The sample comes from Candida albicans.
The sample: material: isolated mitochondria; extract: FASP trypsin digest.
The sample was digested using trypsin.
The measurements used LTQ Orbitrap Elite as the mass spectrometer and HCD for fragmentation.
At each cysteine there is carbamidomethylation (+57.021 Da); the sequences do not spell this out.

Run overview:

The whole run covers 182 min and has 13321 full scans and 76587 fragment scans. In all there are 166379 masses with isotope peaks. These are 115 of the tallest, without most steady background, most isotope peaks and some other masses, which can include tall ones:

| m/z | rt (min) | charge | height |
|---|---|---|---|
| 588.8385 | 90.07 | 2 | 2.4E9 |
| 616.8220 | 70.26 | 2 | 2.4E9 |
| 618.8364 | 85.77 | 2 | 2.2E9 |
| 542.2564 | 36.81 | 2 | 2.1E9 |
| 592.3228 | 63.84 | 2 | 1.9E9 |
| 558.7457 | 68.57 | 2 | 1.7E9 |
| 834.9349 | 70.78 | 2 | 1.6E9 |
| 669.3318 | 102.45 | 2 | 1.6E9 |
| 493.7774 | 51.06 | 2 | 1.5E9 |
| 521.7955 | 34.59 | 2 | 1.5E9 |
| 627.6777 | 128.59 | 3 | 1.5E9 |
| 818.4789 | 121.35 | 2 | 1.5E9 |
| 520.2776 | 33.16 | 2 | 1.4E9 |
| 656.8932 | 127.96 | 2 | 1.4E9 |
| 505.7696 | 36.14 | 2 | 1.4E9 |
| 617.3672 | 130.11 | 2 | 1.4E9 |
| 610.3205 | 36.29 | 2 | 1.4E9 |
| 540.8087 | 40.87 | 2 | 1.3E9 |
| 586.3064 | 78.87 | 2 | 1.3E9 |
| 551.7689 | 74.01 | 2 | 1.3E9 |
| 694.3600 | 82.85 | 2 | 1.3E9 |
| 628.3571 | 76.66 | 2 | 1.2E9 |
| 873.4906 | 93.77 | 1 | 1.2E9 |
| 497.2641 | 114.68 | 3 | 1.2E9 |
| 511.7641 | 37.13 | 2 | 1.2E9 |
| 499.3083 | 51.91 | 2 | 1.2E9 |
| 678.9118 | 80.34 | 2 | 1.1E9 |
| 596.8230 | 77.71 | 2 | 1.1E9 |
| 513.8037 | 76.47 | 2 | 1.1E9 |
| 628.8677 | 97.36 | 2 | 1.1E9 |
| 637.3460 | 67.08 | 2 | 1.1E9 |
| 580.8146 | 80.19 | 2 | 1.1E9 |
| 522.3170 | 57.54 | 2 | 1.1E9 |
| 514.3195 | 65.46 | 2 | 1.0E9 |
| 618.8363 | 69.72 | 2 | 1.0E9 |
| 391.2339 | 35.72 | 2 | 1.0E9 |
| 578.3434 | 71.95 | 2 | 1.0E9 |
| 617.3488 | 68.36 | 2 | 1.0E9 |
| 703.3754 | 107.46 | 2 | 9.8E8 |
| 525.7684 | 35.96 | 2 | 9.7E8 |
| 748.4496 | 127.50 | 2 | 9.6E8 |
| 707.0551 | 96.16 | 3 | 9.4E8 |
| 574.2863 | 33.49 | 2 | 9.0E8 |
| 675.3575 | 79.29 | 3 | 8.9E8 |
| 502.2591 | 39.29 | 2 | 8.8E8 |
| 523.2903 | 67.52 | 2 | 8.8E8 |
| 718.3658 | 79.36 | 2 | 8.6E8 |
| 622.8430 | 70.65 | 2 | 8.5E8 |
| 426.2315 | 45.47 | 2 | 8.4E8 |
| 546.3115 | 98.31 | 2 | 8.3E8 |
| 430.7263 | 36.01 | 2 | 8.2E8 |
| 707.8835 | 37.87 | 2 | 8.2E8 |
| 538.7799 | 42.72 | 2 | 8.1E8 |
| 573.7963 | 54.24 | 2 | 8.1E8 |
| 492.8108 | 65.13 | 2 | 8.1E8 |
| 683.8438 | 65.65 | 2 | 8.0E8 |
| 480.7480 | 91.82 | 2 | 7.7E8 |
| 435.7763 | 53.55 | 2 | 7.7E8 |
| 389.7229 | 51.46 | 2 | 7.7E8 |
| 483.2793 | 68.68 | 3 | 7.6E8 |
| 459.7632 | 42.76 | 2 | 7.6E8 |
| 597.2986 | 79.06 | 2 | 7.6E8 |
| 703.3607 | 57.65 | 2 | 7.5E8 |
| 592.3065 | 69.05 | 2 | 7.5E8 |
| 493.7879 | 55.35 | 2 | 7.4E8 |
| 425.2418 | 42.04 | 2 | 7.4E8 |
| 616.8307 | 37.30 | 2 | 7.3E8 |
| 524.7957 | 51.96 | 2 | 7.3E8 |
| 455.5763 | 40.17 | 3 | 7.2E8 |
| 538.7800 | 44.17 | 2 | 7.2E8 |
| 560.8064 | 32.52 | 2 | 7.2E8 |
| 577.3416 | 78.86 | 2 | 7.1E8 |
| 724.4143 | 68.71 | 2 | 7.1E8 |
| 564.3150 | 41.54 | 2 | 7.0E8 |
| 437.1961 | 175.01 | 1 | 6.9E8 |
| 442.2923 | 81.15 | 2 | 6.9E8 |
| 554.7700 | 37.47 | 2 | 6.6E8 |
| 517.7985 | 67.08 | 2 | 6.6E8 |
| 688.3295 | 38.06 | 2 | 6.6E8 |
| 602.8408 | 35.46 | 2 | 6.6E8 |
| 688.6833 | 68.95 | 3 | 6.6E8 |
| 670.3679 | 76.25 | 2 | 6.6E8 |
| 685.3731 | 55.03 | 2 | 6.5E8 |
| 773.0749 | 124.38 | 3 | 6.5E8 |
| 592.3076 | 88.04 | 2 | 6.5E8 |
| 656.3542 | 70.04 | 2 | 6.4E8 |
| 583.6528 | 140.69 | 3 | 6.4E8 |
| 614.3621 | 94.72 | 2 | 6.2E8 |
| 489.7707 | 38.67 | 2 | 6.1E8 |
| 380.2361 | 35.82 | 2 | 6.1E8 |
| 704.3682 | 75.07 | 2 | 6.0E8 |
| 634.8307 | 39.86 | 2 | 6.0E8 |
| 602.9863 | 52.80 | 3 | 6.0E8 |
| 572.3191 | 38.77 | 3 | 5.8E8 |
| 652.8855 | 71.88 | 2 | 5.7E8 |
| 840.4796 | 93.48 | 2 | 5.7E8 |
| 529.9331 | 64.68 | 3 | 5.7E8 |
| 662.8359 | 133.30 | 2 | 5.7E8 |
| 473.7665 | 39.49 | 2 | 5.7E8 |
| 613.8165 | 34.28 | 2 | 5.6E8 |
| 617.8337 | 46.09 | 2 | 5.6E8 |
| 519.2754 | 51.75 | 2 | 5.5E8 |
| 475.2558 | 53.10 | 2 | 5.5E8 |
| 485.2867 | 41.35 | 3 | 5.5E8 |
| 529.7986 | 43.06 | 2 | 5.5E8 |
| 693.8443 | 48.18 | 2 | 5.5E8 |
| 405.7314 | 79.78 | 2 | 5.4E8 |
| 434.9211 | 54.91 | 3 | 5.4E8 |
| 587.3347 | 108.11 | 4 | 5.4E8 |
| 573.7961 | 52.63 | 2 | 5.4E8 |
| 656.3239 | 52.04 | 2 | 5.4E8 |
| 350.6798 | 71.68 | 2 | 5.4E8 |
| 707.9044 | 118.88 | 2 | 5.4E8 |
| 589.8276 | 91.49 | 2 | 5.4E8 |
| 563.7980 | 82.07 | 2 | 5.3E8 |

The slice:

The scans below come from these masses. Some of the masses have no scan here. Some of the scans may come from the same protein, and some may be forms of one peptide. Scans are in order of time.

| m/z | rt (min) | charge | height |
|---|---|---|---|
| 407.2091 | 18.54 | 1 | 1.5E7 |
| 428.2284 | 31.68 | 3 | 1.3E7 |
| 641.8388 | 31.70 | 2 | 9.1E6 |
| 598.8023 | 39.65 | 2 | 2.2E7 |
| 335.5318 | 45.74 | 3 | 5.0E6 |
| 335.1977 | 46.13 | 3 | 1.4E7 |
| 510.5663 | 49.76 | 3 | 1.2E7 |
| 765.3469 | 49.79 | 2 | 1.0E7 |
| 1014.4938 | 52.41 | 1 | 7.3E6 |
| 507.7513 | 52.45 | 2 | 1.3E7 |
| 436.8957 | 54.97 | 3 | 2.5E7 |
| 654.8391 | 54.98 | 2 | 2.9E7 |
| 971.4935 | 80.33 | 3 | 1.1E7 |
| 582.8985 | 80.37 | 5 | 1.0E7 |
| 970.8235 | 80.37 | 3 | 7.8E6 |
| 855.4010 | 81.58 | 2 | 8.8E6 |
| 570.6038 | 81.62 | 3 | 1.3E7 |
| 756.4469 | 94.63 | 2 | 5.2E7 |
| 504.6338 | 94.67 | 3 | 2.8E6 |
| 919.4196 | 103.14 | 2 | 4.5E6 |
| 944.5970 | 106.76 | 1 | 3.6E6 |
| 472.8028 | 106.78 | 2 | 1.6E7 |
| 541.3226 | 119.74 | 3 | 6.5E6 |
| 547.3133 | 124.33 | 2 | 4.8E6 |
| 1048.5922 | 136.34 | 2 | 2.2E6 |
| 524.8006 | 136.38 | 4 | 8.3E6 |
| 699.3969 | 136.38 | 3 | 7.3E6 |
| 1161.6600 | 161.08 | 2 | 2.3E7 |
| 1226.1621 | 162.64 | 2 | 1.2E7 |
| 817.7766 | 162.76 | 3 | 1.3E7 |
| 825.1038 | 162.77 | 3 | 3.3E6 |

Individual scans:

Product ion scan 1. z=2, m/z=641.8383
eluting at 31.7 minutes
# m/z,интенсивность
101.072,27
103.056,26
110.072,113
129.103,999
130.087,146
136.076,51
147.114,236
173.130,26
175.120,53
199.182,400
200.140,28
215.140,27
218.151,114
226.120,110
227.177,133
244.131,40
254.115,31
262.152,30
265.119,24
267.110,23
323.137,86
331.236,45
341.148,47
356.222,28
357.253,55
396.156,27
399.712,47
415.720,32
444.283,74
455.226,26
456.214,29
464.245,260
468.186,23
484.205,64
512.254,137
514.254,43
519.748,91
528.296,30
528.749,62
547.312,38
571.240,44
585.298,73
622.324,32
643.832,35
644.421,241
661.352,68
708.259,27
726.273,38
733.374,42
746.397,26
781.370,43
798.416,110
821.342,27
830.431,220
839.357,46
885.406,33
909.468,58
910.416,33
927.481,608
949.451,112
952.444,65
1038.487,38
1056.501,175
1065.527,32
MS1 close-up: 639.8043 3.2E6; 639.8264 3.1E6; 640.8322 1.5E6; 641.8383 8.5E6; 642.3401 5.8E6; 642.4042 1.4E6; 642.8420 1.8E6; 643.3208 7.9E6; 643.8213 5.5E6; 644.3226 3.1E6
Peptide candidates:
* LIEEHNSELAK (prob. 0.99)
Ions assigned: imm. H = 110.07 | y1-H2O = 129.10 | y1-NH3 = 130.09 | y1 = 147.11 | a2 = 199.18 | y2-H2O = 200.14 | y2 = 218.15 | b2 = 227.18 | y3 = 331.24 | b3 = 356.22 | internal EEH = 396.16 | y7 2+ = 399.71 | y8-H2O 2+ = 455.23 | internal EHNS = 468.19 | y9-H2O 2+ = 519.75 | y9 2+ = 528.75 | y5 = 547.31 | y10 2+ = 585.30 | b5 = 622.32 | y6 = 661.35 | y7 = 798.42 | b8 = 952.44 | y9-H2O = 1038.49 | y9 = 1056.50 | b9 = 1065.53

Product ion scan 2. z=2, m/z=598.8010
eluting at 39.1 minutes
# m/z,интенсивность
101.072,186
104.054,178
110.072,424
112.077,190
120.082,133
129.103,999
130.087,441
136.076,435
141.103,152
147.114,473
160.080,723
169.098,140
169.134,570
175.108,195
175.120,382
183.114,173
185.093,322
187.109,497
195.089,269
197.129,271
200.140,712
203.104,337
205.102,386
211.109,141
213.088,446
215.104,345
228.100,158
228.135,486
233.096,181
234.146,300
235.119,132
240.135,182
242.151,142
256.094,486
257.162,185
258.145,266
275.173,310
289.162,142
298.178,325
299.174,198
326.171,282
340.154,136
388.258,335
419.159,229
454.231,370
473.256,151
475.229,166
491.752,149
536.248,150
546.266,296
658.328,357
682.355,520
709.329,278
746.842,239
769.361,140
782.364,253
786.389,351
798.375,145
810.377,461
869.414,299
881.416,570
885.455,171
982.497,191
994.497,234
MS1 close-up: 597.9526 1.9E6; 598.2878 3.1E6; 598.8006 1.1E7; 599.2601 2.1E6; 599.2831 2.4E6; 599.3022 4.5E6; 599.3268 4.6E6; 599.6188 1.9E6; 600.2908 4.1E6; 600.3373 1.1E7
Peptide candidates:
* TTIATYAGENR (prob. 0.99)
Ions assigned: imm. Y = 136.08 | a2 = 175.11 | y1 = 175.12 | b2-H2O = 185.09 | b2 = 203.10 | y2 = 289.16 | b3-H2O = 298.18 | y4 = 475.23 | y5 = 546.27 | y6 = 709.33 | y7 = 810.38 | y8 = 881.42 | y9 = 994.50

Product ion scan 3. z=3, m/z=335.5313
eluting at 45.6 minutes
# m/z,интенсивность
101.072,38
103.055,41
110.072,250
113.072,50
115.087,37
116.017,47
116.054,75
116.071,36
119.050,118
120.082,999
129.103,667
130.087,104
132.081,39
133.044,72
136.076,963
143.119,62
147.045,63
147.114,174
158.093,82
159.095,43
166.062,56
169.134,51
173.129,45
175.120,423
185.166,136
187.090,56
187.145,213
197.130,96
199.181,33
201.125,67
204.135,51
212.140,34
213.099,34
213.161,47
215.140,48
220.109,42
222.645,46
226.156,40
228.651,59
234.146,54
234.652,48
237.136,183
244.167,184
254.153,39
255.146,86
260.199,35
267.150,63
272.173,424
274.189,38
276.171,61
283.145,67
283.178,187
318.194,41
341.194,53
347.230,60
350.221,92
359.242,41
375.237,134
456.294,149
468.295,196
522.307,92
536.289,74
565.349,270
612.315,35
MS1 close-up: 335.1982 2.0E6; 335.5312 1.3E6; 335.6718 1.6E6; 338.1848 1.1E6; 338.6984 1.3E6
Peptide candidates:
* YFKPPVPR with an M+1 precursor (prob. 0.98)
Ions assigned: imm. F = 120.08 | imm. Y = 136.08 | y1-NH3 = 158.09 | internal PV-CO = 169.13 | y1 = 175.12 | internal PV = 197.13 | internal KP = 226.16 | y4 2+ = 234.65 | y2-NH3 = 255.15 | y2 = 272.17 | internal FK = 276.17 | a2 = 283.15 | y5 2+ = 283.18 | y4 = 468.30 | b4 = 536.29 | y5 = 565.35

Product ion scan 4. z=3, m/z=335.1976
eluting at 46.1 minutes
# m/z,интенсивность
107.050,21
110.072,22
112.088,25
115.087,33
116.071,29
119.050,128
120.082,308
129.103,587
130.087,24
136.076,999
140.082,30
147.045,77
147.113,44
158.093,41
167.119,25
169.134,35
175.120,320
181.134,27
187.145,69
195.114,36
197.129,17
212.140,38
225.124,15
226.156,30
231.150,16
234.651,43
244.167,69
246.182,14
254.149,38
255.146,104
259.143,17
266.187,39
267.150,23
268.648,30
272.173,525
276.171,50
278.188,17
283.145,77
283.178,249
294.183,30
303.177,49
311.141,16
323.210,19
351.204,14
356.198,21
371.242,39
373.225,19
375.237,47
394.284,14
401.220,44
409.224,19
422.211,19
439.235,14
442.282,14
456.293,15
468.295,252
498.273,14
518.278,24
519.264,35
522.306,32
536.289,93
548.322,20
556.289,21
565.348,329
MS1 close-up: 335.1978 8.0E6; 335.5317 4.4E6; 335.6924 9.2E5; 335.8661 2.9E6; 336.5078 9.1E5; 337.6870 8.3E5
Peptide candidates:
* YFKPPVPR (prob. 0.99)
Ions assigned: imm. R-NH3 = 112.09 | imm. F = 120.08 | imm. Y = 136.08 | y1-NH3 = 158.09 | internal PP-CO = 167.12 | internal PV-CO = 169.13 | y1 = 175.12 | internal PP = 195.11 | internal PV = 197.13 | internal KP = 226.16 | y4 2+ = 234.65 | y2-NH3 = 255.15 | b4 2+ = 268.65 | y2 = 272.17 | internal FK = 276.17 | a2 = 283.15 | y5 2+ = 283.18 | internal PPV = 294.18 | b2 = 311.14 | internal KPP = 323.21 | y3 = 371.24 | internal FKP = 373.23 | b3-NH3 = 422.21 | b3 = 439.24 | y4 = 468.30 | b4-H2O = 518.28 | b4-NH3 = 519.26 | b4 = 536.29 | y5-NH3 = 548.32 | y5 = 565.35

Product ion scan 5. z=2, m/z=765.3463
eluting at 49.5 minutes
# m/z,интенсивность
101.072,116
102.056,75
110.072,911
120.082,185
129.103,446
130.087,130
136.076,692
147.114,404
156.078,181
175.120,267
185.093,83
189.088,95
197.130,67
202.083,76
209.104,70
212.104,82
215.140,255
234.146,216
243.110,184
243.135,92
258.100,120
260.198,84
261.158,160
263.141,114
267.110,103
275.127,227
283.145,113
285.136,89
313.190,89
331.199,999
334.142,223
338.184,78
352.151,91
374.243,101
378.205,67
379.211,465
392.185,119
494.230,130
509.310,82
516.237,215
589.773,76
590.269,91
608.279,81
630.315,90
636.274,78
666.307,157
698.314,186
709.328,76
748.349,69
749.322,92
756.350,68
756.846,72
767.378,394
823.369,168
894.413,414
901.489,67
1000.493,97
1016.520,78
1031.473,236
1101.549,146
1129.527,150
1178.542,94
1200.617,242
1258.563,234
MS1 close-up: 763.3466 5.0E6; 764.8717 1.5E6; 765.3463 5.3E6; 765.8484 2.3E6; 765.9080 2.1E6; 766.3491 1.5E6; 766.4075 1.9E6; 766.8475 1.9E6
Peptide candidates:
* STYFHANNTN[Deamidated]GFR (prob. 0.98)
Ions assigned: imm. H = 110.07 | imm. F = 120.08 | imm. Y = 136.08 | y1 = 175.12 | b2 = 189.09 | b3-H2O = 334.14 | b3 = 352.15 | y3 = 379.21 | y4 = 494.23 | y9 2+ = 516.24 | y10 2+ = 589.77 | y10 2+ M+1 = 590.27 | b5 = 636.27 | y6 = 709.33 | p-H2O 2+ = 756.35 | p-H2O 2+ M+1 = 756.85 | y7 = 823.37 | y8 = 894.41 | y9 = 1031.47 | y10 = 1178.54

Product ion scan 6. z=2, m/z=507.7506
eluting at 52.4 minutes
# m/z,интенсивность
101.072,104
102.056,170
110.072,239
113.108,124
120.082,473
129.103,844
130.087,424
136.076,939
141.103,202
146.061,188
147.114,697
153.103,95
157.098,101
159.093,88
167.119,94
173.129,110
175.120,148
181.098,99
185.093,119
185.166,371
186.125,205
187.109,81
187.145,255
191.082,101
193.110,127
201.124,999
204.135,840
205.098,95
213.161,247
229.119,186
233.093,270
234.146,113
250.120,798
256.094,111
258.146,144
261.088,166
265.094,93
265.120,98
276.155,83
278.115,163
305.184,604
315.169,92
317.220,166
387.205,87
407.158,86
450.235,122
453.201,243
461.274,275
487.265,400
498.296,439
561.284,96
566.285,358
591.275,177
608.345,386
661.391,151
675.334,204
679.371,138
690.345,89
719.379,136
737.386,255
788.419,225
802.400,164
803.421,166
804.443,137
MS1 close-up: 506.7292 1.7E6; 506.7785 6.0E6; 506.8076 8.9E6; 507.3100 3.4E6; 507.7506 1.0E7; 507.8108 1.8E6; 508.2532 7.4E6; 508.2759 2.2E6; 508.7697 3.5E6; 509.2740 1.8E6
Peptide candidates:
* NYEFGVTGK (prob. 0.99)
Ions assigned: imm. E = 102.06 | imm. F = 120.08 | y1-H2O = 129.10 | y1-NH3 = 130.09 | imm. Y = 136.08 | y1 = 147.11 | y2-H2O = 186.13 | y2-NH3 = 187.11 | y2 = 204.14 | a2 = 250.12 | internal GVT = 258.15 | b2-NH3 = 261.09 | b2 = 278.12 | y3 = 305.18 | internal GVTG = 315.17 | b3 = 407.16 | y5 = 461.27 | y6 = 608.35 | y7-H2O = 719.38 | y7 = 737.39

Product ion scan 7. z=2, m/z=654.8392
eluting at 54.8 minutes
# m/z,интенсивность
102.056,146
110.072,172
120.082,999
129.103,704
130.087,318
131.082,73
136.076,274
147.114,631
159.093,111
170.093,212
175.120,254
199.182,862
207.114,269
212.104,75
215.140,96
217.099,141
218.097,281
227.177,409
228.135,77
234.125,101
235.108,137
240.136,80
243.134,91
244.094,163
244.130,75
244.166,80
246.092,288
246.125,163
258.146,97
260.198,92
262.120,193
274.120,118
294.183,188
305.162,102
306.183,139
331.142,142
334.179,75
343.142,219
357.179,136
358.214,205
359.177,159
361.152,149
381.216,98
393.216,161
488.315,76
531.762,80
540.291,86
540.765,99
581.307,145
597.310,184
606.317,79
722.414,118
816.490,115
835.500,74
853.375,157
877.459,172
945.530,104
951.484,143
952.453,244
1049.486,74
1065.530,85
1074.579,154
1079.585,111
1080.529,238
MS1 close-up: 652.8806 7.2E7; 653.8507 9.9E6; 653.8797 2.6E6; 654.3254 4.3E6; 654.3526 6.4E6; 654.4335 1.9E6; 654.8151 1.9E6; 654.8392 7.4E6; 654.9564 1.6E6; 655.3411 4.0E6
Peptide candidates:
* FSEEAEKDLIK (prob. 0.99)
Ions assigned: imm. E = 102.06 | imm. F = 120.08 | y1-H2O = 129.10 | y1-NH3 = 130.09 | y1 = 147.11 | a2 = 207.11 | b2-H2O = 217.10 | b2 = 235.11 | y2 = 260.20 | y4 = 488.32 | y10 2+ = 581.31 | y7 = 816.49 | y8 = 945.53 | b9 = 1049.49 | y9 = 1074.58
Another precursor seems to contribute: NMIVCSGSDSLK (2+, m/z 655.81): b2 = 246.09 | b3 = 359.18 | y6 = 606.32 | y8 = 853.38 | y9 = 952.45 | y10 = 1065.53

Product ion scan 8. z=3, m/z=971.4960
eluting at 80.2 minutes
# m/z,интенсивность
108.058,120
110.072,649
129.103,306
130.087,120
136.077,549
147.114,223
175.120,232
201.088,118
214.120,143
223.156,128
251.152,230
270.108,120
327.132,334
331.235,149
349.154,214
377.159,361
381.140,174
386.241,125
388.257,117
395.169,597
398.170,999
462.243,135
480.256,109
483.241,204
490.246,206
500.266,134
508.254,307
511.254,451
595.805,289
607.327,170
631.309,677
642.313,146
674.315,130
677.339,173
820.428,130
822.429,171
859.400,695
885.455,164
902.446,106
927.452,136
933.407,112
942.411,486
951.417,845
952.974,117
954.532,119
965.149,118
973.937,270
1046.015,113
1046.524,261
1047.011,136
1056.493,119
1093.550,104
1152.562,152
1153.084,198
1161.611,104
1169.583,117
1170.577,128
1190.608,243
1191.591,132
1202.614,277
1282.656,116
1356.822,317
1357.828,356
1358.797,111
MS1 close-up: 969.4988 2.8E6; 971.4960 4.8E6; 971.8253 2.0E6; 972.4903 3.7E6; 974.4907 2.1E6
Peptide candidates:
* EQHLVNVWGVQNSHLIEEHNSELAK with an M+2 precursor (prob. 0.90)
Ions assigned: imm. H = 110.07 | y1-H2O = 129.10 | y1-NH3 = 130.09 | y1 = 147.11 | y3 = 331.24 | b3-H2O = 377.16 | b3 = 395.17 | a4 = 480.26 | b4-H2O = 490.25 | b4 = 508.25 | b5 = 607.33 | b7 = 820.43 | y8 = 927.45 | y17 2+ = 952.97 | p-NH3 3+ = 965.15 | y18 2+ = 1046.02 | b9-NH3 = 1046.52 | y9 = 1056.49 | y20 2+ = 1152.56 | y10 = 1169.58 | y10 M+1 = 1170.58 | y11 = 1282.66

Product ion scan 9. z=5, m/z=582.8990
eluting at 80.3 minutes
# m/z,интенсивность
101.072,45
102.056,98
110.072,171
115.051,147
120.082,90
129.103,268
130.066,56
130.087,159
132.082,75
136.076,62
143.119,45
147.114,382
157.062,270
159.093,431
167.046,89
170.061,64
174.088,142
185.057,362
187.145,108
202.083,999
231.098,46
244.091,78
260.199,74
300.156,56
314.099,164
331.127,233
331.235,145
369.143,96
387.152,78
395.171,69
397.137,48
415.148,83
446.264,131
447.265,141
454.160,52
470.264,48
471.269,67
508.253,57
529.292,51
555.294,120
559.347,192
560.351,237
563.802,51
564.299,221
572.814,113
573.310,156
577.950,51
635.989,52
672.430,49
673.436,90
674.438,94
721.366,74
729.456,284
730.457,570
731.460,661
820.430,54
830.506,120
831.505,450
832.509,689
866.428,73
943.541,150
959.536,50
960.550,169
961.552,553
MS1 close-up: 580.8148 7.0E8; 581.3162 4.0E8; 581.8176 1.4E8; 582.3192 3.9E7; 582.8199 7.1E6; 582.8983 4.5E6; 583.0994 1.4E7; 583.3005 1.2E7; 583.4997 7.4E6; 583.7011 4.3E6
Peptide candidates:
* EQHLVNVWGVQNSHLIEEHNSELAK (prob. 0.90)
Ions assigned: imm. Q = 101.07 | a1 = 102.06 | imm. H = 110.07 | y1-H2O = 129.10 | y1-NH3 = 130.09 | y1 = 147.11 | imm. W = 159.09 | y3 = 331.24 | b3 = 395.17 | b4 = 508.25 | b6 = 721.37 | b7 = 820.43 | y15-NH3 2+ = 866.43

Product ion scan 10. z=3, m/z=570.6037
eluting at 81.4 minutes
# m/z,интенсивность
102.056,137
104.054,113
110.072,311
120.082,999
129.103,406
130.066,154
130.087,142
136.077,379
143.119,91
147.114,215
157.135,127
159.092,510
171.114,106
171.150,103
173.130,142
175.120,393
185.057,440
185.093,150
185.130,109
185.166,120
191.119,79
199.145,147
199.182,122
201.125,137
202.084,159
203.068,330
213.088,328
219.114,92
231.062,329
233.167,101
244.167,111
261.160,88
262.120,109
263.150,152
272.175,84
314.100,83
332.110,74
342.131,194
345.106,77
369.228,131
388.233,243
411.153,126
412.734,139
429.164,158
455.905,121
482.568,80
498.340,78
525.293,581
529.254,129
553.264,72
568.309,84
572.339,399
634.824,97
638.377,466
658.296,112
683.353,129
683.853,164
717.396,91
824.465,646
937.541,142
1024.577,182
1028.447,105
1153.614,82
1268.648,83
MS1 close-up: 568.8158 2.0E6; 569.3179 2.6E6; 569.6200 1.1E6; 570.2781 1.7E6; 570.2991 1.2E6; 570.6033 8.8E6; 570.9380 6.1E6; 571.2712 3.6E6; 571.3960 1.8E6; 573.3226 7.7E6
Peptide candidates:
* DDNPDESIWLHNVR (prob. 0.99)
Ions assigned: imm. E = 102.06 | imm. H = 110.07 | imm. W = 159.09 | y1 = 175.12 | a2 = 203.07 | b2 = 231.06 | y4 2+ = 263.15 | internal DES-H2O = 314.10 | internal DES = 332.11 | internal PDE = 342.13 | b3 = 345.11 | y3 = 388.23 | y6 2+ = 412.73 | internal PDES = 429.16 | y11 3+ = 455.91 | y4 = 525.29 | y9-H2O 2+ = 568.31 | y10 2+ = 634.82 | y5 = 638.38 | y11 2+ = 683.35 | y11 2+ M+1 = 683.85 | y6 = 824.47 | y7 = 937.54 | y8 = 1024.58 | y9 = 1153.61 | y10 = 1268.65

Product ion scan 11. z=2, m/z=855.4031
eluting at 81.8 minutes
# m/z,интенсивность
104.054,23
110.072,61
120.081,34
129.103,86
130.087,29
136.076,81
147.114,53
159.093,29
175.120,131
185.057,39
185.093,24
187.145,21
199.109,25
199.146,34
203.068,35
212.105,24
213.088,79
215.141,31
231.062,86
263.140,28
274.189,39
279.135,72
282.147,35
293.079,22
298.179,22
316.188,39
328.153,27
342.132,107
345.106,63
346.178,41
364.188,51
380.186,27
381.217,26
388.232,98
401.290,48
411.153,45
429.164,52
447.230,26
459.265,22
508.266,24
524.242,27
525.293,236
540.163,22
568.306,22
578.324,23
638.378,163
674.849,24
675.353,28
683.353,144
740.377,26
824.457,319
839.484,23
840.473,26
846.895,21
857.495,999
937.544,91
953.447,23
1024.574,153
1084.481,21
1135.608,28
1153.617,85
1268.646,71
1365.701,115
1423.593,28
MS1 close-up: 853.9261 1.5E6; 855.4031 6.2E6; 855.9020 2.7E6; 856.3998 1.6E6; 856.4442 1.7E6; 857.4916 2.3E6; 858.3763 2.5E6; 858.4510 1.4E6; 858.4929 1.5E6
Same neutral mass as scan 10, at another charge and at about the same time. Recurring here: scan 10's y4, y5, y6, y7, y8, y9, y10 and y11 2+.
Peptide candidates:
* DDNPDESIWLHNVR (prob. 0.99)
Ions assigned: imm. H = 110.07 | imm. W = 159.09 | y1 = 175.12 | internal PD-CO = 185.09 | a2 = 203.07 | internal NP = 212.11 | internal PD = 213.09 | b2 = 231.06 | y2 = 274.19 | internal PDE = 342.13 | b3 = 345.11 | y3 = 388.23 | internal PDES = 429.16 | y4-NH3 = 508.27 | y4 = 525.29 | b5-NH3 = 540.16 | y9-H2O 2+ = 568.31 | y5 = 638.38 | y11 2+ = 683.35 | y12 2+ = 740.38 | y6 = 824.46 | p-NH3 2+ = 846.90 | y7 = 937.54 | y8 = 1024.57 | y9-H2O = 1135.61 | y9 = 1153.62 | y10 = 1268.65 | y11 = 1365.70

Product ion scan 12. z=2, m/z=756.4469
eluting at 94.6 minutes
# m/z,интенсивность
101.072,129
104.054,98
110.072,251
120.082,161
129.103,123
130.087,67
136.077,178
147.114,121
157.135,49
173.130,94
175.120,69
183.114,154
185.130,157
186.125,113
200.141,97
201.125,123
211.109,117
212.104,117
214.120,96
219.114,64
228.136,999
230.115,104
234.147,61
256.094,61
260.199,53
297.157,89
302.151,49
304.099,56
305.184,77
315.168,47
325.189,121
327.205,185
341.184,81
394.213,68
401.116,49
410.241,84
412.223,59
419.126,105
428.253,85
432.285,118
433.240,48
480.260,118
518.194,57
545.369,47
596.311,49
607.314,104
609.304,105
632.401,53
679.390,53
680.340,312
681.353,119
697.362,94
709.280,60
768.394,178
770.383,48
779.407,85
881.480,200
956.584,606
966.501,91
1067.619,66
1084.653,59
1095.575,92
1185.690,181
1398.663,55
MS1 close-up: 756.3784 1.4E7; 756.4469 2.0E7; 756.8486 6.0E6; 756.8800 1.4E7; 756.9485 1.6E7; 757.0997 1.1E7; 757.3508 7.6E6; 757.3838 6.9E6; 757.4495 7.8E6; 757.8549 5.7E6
Peptide candidates:
* INVTQPNLSIATIK (prob. 0.99)
Ions assigned: imm. Q = 101.07 | y1-H2O = 129.10 | y1-NH3 = 130.09 | y1 = 147.11 | a2 = 200.14 | b2-NH3 = 211.11 | b2 = 228.14 | y2 = 260.20 | internal NVT-H2O = 297.16 | internal NVT = 315.17 | internal PNL = 325.19 | b3 = 327.21 | b4-H2O = 410.24 | internal PNLS = 412.22 | b4 = 428.25 | y4 = 432.29 | y5 = 545.37 | y6 = 632.40 | y9 = 956.58 | y10-NH3 = 1067.62 | y10 = 1084.65 | y11 = 1185.69

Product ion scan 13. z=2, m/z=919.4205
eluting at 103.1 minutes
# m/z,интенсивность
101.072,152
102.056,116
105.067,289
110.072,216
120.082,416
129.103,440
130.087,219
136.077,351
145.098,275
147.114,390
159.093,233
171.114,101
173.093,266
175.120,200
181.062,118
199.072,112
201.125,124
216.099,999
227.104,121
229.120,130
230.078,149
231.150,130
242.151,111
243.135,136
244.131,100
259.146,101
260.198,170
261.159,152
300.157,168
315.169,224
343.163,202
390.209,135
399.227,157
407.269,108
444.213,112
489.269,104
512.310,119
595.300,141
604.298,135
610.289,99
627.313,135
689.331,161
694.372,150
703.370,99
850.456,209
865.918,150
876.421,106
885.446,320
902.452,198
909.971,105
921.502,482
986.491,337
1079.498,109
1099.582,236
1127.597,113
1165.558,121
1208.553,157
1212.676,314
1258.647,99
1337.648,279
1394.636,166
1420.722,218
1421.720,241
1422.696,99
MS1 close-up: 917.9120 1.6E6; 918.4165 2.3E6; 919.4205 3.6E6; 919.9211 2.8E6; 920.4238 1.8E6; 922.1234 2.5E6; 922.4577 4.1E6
Peptide candidates:
* SQVEWENDFVDNDIK (prob. 0.99)
Ions assigned: imm. Q = 101.07 | imm. E = 102.06 | imm. F = 120.08 | y1-H2O = 129.10 | y1-NH3 = 130.09 | y1 = 147.11 | imm. W = 159.09 | b2-NH3 = 199.07 | b2 = 216.10 | y2 = 260.20 | b3 = 315.17 | internal NDI = 343.16 | b4 = 444.21 | y4 = 489.27 | y5 = 604.30 | y6 = 703.37 | y9 = 1079.50 | y10 = 1208.55 | y11 = 1394.64

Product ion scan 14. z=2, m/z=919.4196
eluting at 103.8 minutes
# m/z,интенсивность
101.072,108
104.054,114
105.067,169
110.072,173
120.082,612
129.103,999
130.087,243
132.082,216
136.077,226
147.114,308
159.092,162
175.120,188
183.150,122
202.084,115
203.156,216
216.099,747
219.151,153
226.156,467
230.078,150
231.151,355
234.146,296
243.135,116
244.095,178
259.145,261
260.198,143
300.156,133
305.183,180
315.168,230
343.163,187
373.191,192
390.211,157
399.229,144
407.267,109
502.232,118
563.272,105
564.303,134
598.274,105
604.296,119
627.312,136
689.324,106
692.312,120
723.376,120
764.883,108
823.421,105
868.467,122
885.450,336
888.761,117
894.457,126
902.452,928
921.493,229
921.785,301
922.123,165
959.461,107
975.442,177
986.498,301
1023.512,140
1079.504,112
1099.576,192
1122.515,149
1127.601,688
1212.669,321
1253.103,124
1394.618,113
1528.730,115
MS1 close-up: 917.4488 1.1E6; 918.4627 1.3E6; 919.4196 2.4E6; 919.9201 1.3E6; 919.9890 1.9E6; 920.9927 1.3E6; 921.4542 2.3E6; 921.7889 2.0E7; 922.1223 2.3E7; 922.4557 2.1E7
Same precursor as scan 13. Shared peaks include that scan's b2, b3, y1, y2, y5, y9 and y11.
Peptide candidates:
* SQVEWENDFVDNDIK (prob. 0.99)
Ions assigned: imm. Q = 101.07 | imm. F = 120.08 | y1-H2O = 129.10 | y1-NH3 = 130.09 | y1 = 147.11 | imm. W = 159.09 | b2 = 216.10 | y2 = 260.20 | b3 = 315.17 | y5 = 604.30 | y9 = 1079.50 | y11 = 1394.62

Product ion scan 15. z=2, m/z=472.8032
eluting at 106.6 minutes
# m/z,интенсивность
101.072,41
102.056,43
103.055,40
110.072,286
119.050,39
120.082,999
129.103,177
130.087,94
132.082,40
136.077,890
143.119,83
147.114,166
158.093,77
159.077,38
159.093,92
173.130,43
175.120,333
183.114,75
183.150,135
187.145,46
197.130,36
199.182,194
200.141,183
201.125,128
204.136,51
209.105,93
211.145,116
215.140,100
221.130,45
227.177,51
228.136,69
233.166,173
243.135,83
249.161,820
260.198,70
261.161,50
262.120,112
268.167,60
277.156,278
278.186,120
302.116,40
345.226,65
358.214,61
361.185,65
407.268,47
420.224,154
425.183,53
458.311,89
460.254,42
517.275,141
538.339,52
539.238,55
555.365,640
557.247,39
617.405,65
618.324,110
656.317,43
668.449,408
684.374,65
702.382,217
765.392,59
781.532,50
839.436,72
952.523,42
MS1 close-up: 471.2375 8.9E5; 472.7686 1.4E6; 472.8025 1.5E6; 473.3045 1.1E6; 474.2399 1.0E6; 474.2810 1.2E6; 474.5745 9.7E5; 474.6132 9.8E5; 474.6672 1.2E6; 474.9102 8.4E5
Peptide candidates:
* YILPLGLR (prob. 0.99)
Ions assigned: imm. Y = 136.08 | y1-NH3 = 158.09 | y1 = 175.12 | internal LP-CO = 183.15 | internal IL-CO = 199.18 | internal LP = 211.15 | internal IL = 227.18 | a2 = 249.16 | internal PLG = 268.17 | b2 = 277.16 | y5 2+ = 278.19 | y3 = 345.23 | y4 = 458.31 | y5-NH3 = 538.34 | y5 = 555.37 | y6 = 668.45 | y7 = 781.53

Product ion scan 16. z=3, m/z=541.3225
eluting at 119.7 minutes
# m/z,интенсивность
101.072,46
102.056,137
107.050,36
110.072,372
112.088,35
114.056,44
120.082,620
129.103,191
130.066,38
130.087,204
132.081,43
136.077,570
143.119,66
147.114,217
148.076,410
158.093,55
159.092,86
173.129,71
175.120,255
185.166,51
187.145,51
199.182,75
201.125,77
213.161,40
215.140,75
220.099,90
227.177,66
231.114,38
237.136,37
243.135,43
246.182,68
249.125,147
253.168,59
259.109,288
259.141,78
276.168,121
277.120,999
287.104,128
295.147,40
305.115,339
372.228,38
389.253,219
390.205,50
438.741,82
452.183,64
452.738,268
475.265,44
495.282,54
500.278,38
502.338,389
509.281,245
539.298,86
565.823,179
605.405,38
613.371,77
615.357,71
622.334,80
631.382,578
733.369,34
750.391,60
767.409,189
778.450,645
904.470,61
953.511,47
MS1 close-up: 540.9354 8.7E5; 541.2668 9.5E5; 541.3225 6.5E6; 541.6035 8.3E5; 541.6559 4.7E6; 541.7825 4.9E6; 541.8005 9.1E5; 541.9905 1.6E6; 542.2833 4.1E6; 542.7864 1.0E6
Peptide candidates:
* IRPGDLDHLLVFVK (prob. 0.99)
Ions assigned: imm. H = 110.07 | imm. R-NH3 = 112.09 | imm. F = 120.08 | y1-H2O = 129.10 | y1-NH3 = 130.09 | y1 = 147.11 | b3-H2O 2+ = 175.12 | y2 = 246.18 | b2-NH3 = 253.17 | b8 2+ = 452.74 | b9-H2O 2+ = 500.28 | b9 2+ = 509.28 | b5 = 539.30 | b10 2+ = 565.82 | y5 = 605.41 | b11 2+ = 615.36 | b7 = 767.41 | b8 = 904.47

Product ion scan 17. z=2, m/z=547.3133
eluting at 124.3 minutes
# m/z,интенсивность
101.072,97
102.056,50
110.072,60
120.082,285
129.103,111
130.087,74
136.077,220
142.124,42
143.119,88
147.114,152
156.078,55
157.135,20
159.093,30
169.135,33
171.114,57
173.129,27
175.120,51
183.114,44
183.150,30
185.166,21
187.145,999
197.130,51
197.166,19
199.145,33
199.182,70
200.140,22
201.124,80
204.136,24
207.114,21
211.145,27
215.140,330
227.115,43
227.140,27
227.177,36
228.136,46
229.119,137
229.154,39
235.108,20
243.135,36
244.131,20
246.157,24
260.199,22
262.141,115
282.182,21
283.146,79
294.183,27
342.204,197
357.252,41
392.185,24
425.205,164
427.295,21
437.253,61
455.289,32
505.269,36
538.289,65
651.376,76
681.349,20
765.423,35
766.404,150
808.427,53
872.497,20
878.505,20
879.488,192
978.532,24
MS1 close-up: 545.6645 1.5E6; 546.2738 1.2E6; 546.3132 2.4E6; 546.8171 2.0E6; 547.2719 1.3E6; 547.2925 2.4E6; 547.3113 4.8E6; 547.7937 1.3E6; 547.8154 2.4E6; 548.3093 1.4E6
Peptide candidates:
* TLIDLLYDK (prob. 0.99)
Ions assigned: y1-H2O = 129.10 | y1-NH3 = 130.09 | imm. Y = 136.08 | y1 = 147.11 | a2 = 187.15 | b2-H2O = 197.13 | internal LI-CO = 199.18 | internal ID-CO = 201.12 | b2 = 215.14 | internal LI = 227.18 | internal ID = 229.12 | y2-H2O = 244.13 | y2 = 262.14 | internal LID = 342.20 | internal LYD = 392.19 | y3 = 425.21 | internal LIDL = 455.29 | internal DLLY = 505.27 | y4 = 538.29 | y5 = 651.38 | y6 = 766.40 | y7 = 879.49

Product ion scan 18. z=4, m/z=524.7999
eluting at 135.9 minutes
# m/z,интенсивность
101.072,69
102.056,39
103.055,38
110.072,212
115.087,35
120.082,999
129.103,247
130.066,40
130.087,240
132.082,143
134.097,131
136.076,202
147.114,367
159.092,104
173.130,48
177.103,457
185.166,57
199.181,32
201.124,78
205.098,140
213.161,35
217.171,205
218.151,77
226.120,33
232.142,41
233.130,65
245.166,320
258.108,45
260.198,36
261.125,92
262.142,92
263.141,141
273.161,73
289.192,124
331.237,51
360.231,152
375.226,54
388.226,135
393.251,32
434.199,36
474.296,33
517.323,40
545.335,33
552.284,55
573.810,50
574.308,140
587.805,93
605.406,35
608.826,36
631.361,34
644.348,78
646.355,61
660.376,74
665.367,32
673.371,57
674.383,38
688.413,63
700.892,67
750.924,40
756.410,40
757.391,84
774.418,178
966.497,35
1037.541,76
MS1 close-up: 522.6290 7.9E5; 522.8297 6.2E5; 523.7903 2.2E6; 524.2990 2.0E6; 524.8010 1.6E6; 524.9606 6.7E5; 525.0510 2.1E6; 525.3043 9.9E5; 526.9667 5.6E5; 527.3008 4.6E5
Peptide candidates:
* GFAAQIRPGDLDHLLVFVK (prob. 0.60)
* other (prob. 0.40)
Ions assigned: imm. Q = 101.07 | imm. H = 110.07 | imm. F = 120.08 | y1-H2O = 129.10 | y1-NH3 = 130.09 | y1 = 147.11 | a2 = 177.10 | b2 = 205.10 | internal LVF = 360.23 | y3 = 393.25 | y5 = 605.41 | y17 3+ = 631.36

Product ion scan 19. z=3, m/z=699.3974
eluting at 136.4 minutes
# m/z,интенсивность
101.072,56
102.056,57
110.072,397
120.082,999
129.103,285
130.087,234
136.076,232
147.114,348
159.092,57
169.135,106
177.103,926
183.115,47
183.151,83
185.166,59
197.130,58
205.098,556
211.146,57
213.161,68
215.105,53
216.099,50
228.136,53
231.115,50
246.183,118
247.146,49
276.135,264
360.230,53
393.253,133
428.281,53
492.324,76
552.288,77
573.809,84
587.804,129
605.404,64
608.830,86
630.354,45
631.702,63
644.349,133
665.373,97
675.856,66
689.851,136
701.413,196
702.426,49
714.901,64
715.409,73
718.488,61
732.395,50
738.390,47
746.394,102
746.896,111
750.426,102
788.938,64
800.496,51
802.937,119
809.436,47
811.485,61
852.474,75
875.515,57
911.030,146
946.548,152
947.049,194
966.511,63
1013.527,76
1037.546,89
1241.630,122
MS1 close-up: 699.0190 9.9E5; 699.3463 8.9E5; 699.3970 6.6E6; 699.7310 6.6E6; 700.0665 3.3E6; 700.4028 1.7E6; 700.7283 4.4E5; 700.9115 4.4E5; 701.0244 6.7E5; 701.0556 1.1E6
Against scan 16, the neutral mass is about 474.22 Da heavier. Shared peaks include that scan's y1, y2 and y5. Shifted by that mass, divided by the ion's charge: that scan's b5 to 1013.53 (b10 here), b7 to 1241.63 (b12 here), b8 2+ to 689.85 (b13 2+ here), b9 2+ to 746.39 (b14 2+ here), b10 2+ to 802.94 (b15 2+ here).
Peptide candidates:
* GFAAQIRPGDLDHLLVFVK (prob. 0.99)
Ions assigned: imm. Q = 101.07 | imm. H = 110.07 | imm. F = 120.08 | y1-H2O = 129.10 | y1-NH3 = 130.09 | y1 = 147.11 | a2 = 177.10 | internal LV-CO = 185.17 | y3 2+ = 197.13 | b2 = 205.10 | internal LV = 213.16 | y2 = 246.18 | internal VF = 247.15 | b3 = 276.14 | internal LVF = 360.23 | y3 = 393.25 | y7 2+ = 428.28 | y4 = 492.32 | y5 = 605.40 | b13 2+ = 689.85 | y6 = 718.49 | b14 2+ = 746.39 | b14 2+ M+1 = 746.90 | b15 2+ = 802.94 | y14 2+ = 811.49 | b16 2+ = 852.47 | y15 2+ = 875.52 | y16 2+ = 911.03 | y17 2+ = 946.55 | y17 2+ M+1 = 947.05 | b10 = 1013.53 | b12 = 1241.63

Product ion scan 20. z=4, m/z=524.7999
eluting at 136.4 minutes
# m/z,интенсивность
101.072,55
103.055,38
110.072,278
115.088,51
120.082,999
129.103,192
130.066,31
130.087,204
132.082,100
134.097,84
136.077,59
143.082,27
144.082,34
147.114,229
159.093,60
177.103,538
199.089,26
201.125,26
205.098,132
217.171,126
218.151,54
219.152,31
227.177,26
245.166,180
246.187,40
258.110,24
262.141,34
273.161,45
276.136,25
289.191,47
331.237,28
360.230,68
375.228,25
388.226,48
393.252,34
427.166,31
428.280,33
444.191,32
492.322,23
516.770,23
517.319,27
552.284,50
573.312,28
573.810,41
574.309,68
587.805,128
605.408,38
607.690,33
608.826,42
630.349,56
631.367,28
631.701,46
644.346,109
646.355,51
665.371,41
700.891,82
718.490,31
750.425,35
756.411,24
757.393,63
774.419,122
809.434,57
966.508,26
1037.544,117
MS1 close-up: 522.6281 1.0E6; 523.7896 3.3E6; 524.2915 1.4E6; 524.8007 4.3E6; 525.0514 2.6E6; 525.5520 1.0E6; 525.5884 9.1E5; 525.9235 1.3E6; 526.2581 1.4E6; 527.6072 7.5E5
Same neutral mass as scan 19, at another charge and at about the same time. The peaks in common include that scan's b2, b3, y1, y3, y4, y5, y6 and y7 2+.
Peptide candidates:
* GFAAQIRPGDLDHLLVFVK (prob. 0.90)
Ions assigned: imm. Q = 101.07 | imm. H = 110.07 | internal AA-CO = 115.09 | imm. F = 120.08 | y1-H2O = 129.10 | y1-NH3 = 130.09 | internal AA = 143.08 | y1 = 147.11 | a2 = 177.10 | b2 = 205.10 | internal LL = 227.18 | b3 = 276.14 | internal LVF = 360.23 | y3 = 393.25 | y7 2+ = 428.28 | y4 = 492.32 | y5 = 605.41 | y16 3+ = 607.69 | y17 3+ = 631.37 | y17 3+ M+1 = 631.70 | y6 = 718.49

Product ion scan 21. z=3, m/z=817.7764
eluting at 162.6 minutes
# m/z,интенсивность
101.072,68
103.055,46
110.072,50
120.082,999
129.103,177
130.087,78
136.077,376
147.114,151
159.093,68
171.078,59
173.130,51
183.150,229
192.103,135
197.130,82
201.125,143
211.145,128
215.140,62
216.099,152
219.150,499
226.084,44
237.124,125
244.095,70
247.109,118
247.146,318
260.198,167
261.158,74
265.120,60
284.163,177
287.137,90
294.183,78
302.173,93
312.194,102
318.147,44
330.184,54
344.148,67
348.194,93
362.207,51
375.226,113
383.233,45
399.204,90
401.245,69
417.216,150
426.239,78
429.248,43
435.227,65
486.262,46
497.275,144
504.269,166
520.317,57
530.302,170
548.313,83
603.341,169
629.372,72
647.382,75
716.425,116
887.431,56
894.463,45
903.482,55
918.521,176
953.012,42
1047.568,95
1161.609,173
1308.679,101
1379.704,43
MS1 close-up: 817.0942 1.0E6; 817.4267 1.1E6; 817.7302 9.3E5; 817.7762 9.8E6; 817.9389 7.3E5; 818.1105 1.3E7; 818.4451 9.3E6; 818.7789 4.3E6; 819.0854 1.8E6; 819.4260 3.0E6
Peptide candidates:
* FVTSIVPITNAFNETTLVEDLK (prob. 0.99)
Ions assigned: imm. F = 120.08 | y1-H2O = 129.10 | y1-NH3 = 130.09 | y1 = 147.11 | internal VT-CO = 173.13 | internal PI-CO = 183.15 | internal VP = 197.13 | internal VT = 201.13 | internal PI = 211.15 | internal IT = 215.14 | internal TN = 216.10 | a2 = 219.15 | internal NE-H2O = 226.08 | internal NE = 244.10 | b2 = 247.15 | y2 = 260.20 | internal TNA = 287.14 | internal PIT-H2O = 294.18 | y5 2+ = 302.17 | internal PIT = 312.19 | b3-H2O = 330.18 | internal VED = 344.15 | b3 = 348.19 | y3 = 375.23 | internal VTSI = 401.25 | b4-H2O = 417.22 | internal PITN = 426.24 | b4 = 435.23 | y4-H2O = 486.26 | internal PITNA = 497.28 | y4 = 504.27 | a5 = 520.32 | b5-H2O = 530.30 | b5 = 548.31 | y5 = 603.34 | b6-H2O = 629.37 | b6 = 647.38 | y6 = 716.43 | y16-NH3 2+ = 894.46 | y8 = 918.52 | y9 = 1047.57 | y10 = 1161.61 | y11 = 1308.68 | y12 = 1379.70

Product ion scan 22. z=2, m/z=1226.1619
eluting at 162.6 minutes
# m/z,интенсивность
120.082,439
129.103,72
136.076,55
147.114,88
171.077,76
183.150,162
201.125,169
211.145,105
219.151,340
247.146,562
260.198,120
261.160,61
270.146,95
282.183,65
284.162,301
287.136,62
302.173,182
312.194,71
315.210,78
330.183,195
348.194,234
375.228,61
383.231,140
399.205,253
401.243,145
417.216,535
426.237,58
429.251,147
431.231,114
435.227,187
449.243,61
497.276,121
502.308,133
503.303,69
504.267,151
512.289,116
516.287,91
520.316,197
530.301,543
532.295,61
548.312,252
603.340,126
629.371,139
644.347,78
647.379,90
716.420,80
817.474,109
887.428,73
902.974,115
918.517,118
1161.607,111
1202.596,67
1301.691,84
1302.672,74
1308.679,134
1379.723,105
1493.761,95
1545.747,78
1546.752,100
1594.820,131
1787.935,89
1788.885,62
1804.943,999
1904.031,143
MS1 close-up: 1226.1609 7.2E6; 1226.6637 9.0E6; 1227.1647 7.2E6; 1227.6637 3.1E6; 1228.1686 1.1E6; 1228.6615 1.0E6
Same neutral mass as scan 21, in a different charge state and at about the same time. The peaks in common include that scan's y3, y4, y5, y6, y8, y10, y11 and y12.
Peptide candidates:
* FVTSIVPITNAFNETTLVEDLK (prob. 0.99)
Ions assigned: imm. F = 120.08 | y1-H2O = 129.10 | y1 = 147.11 | internal PI-CO = 183.15 | internal VT = 201.13 | internal PI = 211.15 | a2 = 219.15 | b2 = 247.15 | y2 = 260.20 | internal TSI-H2O = 284.16 | internal TNA = 287.14 | internal TSI = 302.17 | internal PIT = 312.19 | b3-H2O = 330.18 | b3 = 348.19 | y3 = 375.23 | internal VTSI = 401.24 | b4-H2O = 417.22 | internal PITN = 426.24 | b4 = 435.23 | internal PITNA = 497.28 | y4 = 504.27 | a5 = 520.32 | b5-H2O = 530.30 | b5 = 548.31 | y5 = 603.34 | b6-H2O = 629.37 | internal PITNAF = 644.35 | b6 = 647.38 | y6 = 716.42 | y7 = 817.47 | y16 2+ = 902.97 | y8 = 918.52 | y10 = 1161.61 | y11 = 1308.68 | y12 = 1379.72 | y13 = 1493.76 | y14 = 1594.82 | y16-NH3 = 1787.94 | y16 = 1804.94 | y17 = 1904.03

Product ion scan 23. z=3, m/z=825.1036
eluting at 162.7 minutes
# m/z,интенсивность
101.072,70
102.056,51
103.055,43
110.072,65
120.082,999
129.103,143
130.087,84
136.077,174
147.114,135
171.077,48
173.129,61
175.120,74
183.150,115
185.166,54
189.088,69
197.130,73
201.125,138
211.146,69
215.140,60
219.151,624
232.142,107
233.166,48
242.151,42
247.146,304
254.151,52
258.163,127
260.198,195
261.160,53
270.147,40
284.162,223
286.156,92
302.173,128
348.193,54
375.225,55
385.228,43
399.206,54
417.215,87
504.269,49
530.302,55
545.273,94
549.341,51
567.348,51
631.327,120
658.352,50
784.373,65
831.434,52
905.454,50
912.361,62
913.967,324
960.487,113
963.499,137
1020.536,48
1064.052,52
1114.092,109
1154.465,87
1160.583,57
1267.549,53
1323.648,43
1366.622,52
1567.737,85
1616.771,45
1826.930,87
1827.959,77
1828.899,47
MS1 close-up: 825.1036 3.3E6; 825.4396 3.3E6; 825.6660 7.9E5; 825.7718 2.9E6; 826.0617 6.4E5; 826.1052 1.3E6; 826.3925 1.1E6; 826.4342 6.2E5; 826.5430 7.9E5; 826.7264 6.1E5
Peptide candidates:
* FVTSIVPITNAFNETTLVEDLK plus a sodium ion in place of a proton (+21.982 Da), site not determined (prob. 0.40)
* other (prob. 0.60)
Ions assigned: imm. E = 102.06 | imm. F = 120.08 | y1-H2O = 129.10 | y1-NH3 = 130.09 | y1 = 147.11 | internal TS-H2O = 171.08 | internal VT-CO = 173.13 | internal PI-CO = 183.15 | internal TS = 189.09 | internal VP = 197.13 | internal VT = 201.13 | internal PI = 211.15 | internal IT = 215.14 | a2 = 219.15 | b2 = 247.15 | y2 = 260.20 | y5 2+ = 302.17 | b3 = 348.19 | y3 = 375.23 | b4-H2O = 417.22 | y4 = 504.27 | b5-H2O = 530.30 | y16-NH3 2+ = 905.45 | y16 2+ = 913.97 | y17 2+ = 963.50 | y20 2+ = 1114.09 | y16 = 1826.93

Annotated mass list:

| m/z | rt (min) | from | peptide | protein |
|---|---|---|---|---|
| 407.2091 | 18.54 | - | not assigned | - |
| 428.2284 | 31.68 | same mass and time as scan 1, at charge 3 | LIEEHNSELAK | IST2 |
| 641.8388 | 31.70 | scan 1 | LIEEHNSELAK | IST2 |
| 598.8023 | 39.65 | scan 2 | TTIATYAGENR | IST2 |
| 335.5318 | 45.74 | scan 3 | YFKPPVPR with an M+1 precursor | IST2 |
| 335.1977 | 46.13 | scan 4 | YFKPPVPR | IST2 |
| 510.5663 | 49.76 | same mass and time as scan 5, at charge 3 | STYFHANNTN[Deamidated]GFR | IST2 |
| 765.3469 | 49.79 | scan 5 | STYFHANNTN[Deamidated]GFR | IST2 |
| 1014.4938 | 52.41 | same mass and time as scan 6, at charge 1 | NYEFGVTGK | IST2 |
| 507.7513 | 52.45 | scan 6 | NYEFGVTGK | IST2 |
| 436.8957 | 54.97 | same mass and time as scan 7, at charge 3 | FSEEAEKDLIK | IST2 |
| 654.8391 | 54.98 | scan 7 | FSEEAEKDLIK | IST2 |
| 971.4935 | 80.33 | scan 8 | EQHLVNVWGVQNSHLIEEHNSELAK with an M+2 precursor | IST2 |
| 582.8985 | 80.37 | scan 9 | EQHLVNVWGVQNSHLIEEHNSELAK | IST2 |
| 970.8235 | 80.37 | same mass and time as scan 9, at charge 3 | EQHLVNVWGVQNSHLIEEHNSELAK | IST2 |
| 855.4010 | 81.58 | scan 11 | DDNPDESIWLHNVR | IST2 |
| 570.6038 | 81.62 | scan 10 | DDNPDESIWLHNVR | IST2 |
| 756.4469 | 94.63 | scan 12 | INVTQPNLSIATIK | IST2 |
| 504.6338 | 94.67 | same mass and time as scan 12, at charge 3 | INVTQPNLSIATIK | IST2 |
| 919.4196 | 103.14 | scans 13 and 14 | SQVEWENDFVDNDIK | IST2 |
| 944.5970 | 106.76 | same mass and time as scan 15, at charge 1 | YILPLGLR | IST2 |
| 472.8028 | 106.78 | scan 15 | YILPLGLR | IST2 |
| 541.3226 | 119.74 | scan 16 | IRPGDLDHLLVFVK | IST2 |
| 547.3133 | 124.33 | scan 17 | TLIDLLYDK | IST2 |
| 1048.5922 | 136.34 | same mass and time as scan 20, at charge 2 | GFAAQIRPGDLDHLLVFVK | IST2 |
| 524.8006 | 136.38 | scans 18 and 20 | GFAAQIRPGDLDHLLVFVK | IST2 |
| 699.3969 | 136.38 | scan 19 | GFAAQIRPGDLDHLLVFVK | IST2 |
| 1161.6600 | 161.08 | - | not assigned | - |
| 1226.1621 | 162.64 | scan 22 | FVTSIVPITNAFNETTLVEDLK | IST2 |
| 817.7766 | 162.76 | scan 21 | FVTSIVPITNAFNETTLVEDLK | IST2 |
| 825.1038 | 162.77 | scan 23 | FVTSIVPITNAFNETTLVEDLK and a sodium ion in place of a proton (+21.982 Da), position not fixed by the fragments (only a guess) | IST2, if the peptide is right |

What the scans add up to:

- Scans 1, 2, 3, 4, 5, 6, 7, 8, 9, 10, 11, 12, 13, 14, 15, 16, 17, 19, 20, 21 and 22: 15 peptides of Ist2p (IST2, A0A1D8PE41). These scans cover residues 36-63, 69-88, 123-158, 220-244, 253-265, 390-400, 442-449, 469-482, 540-547 and 632-646 of its 953 residues. Scans 18 and 23 may belong here too.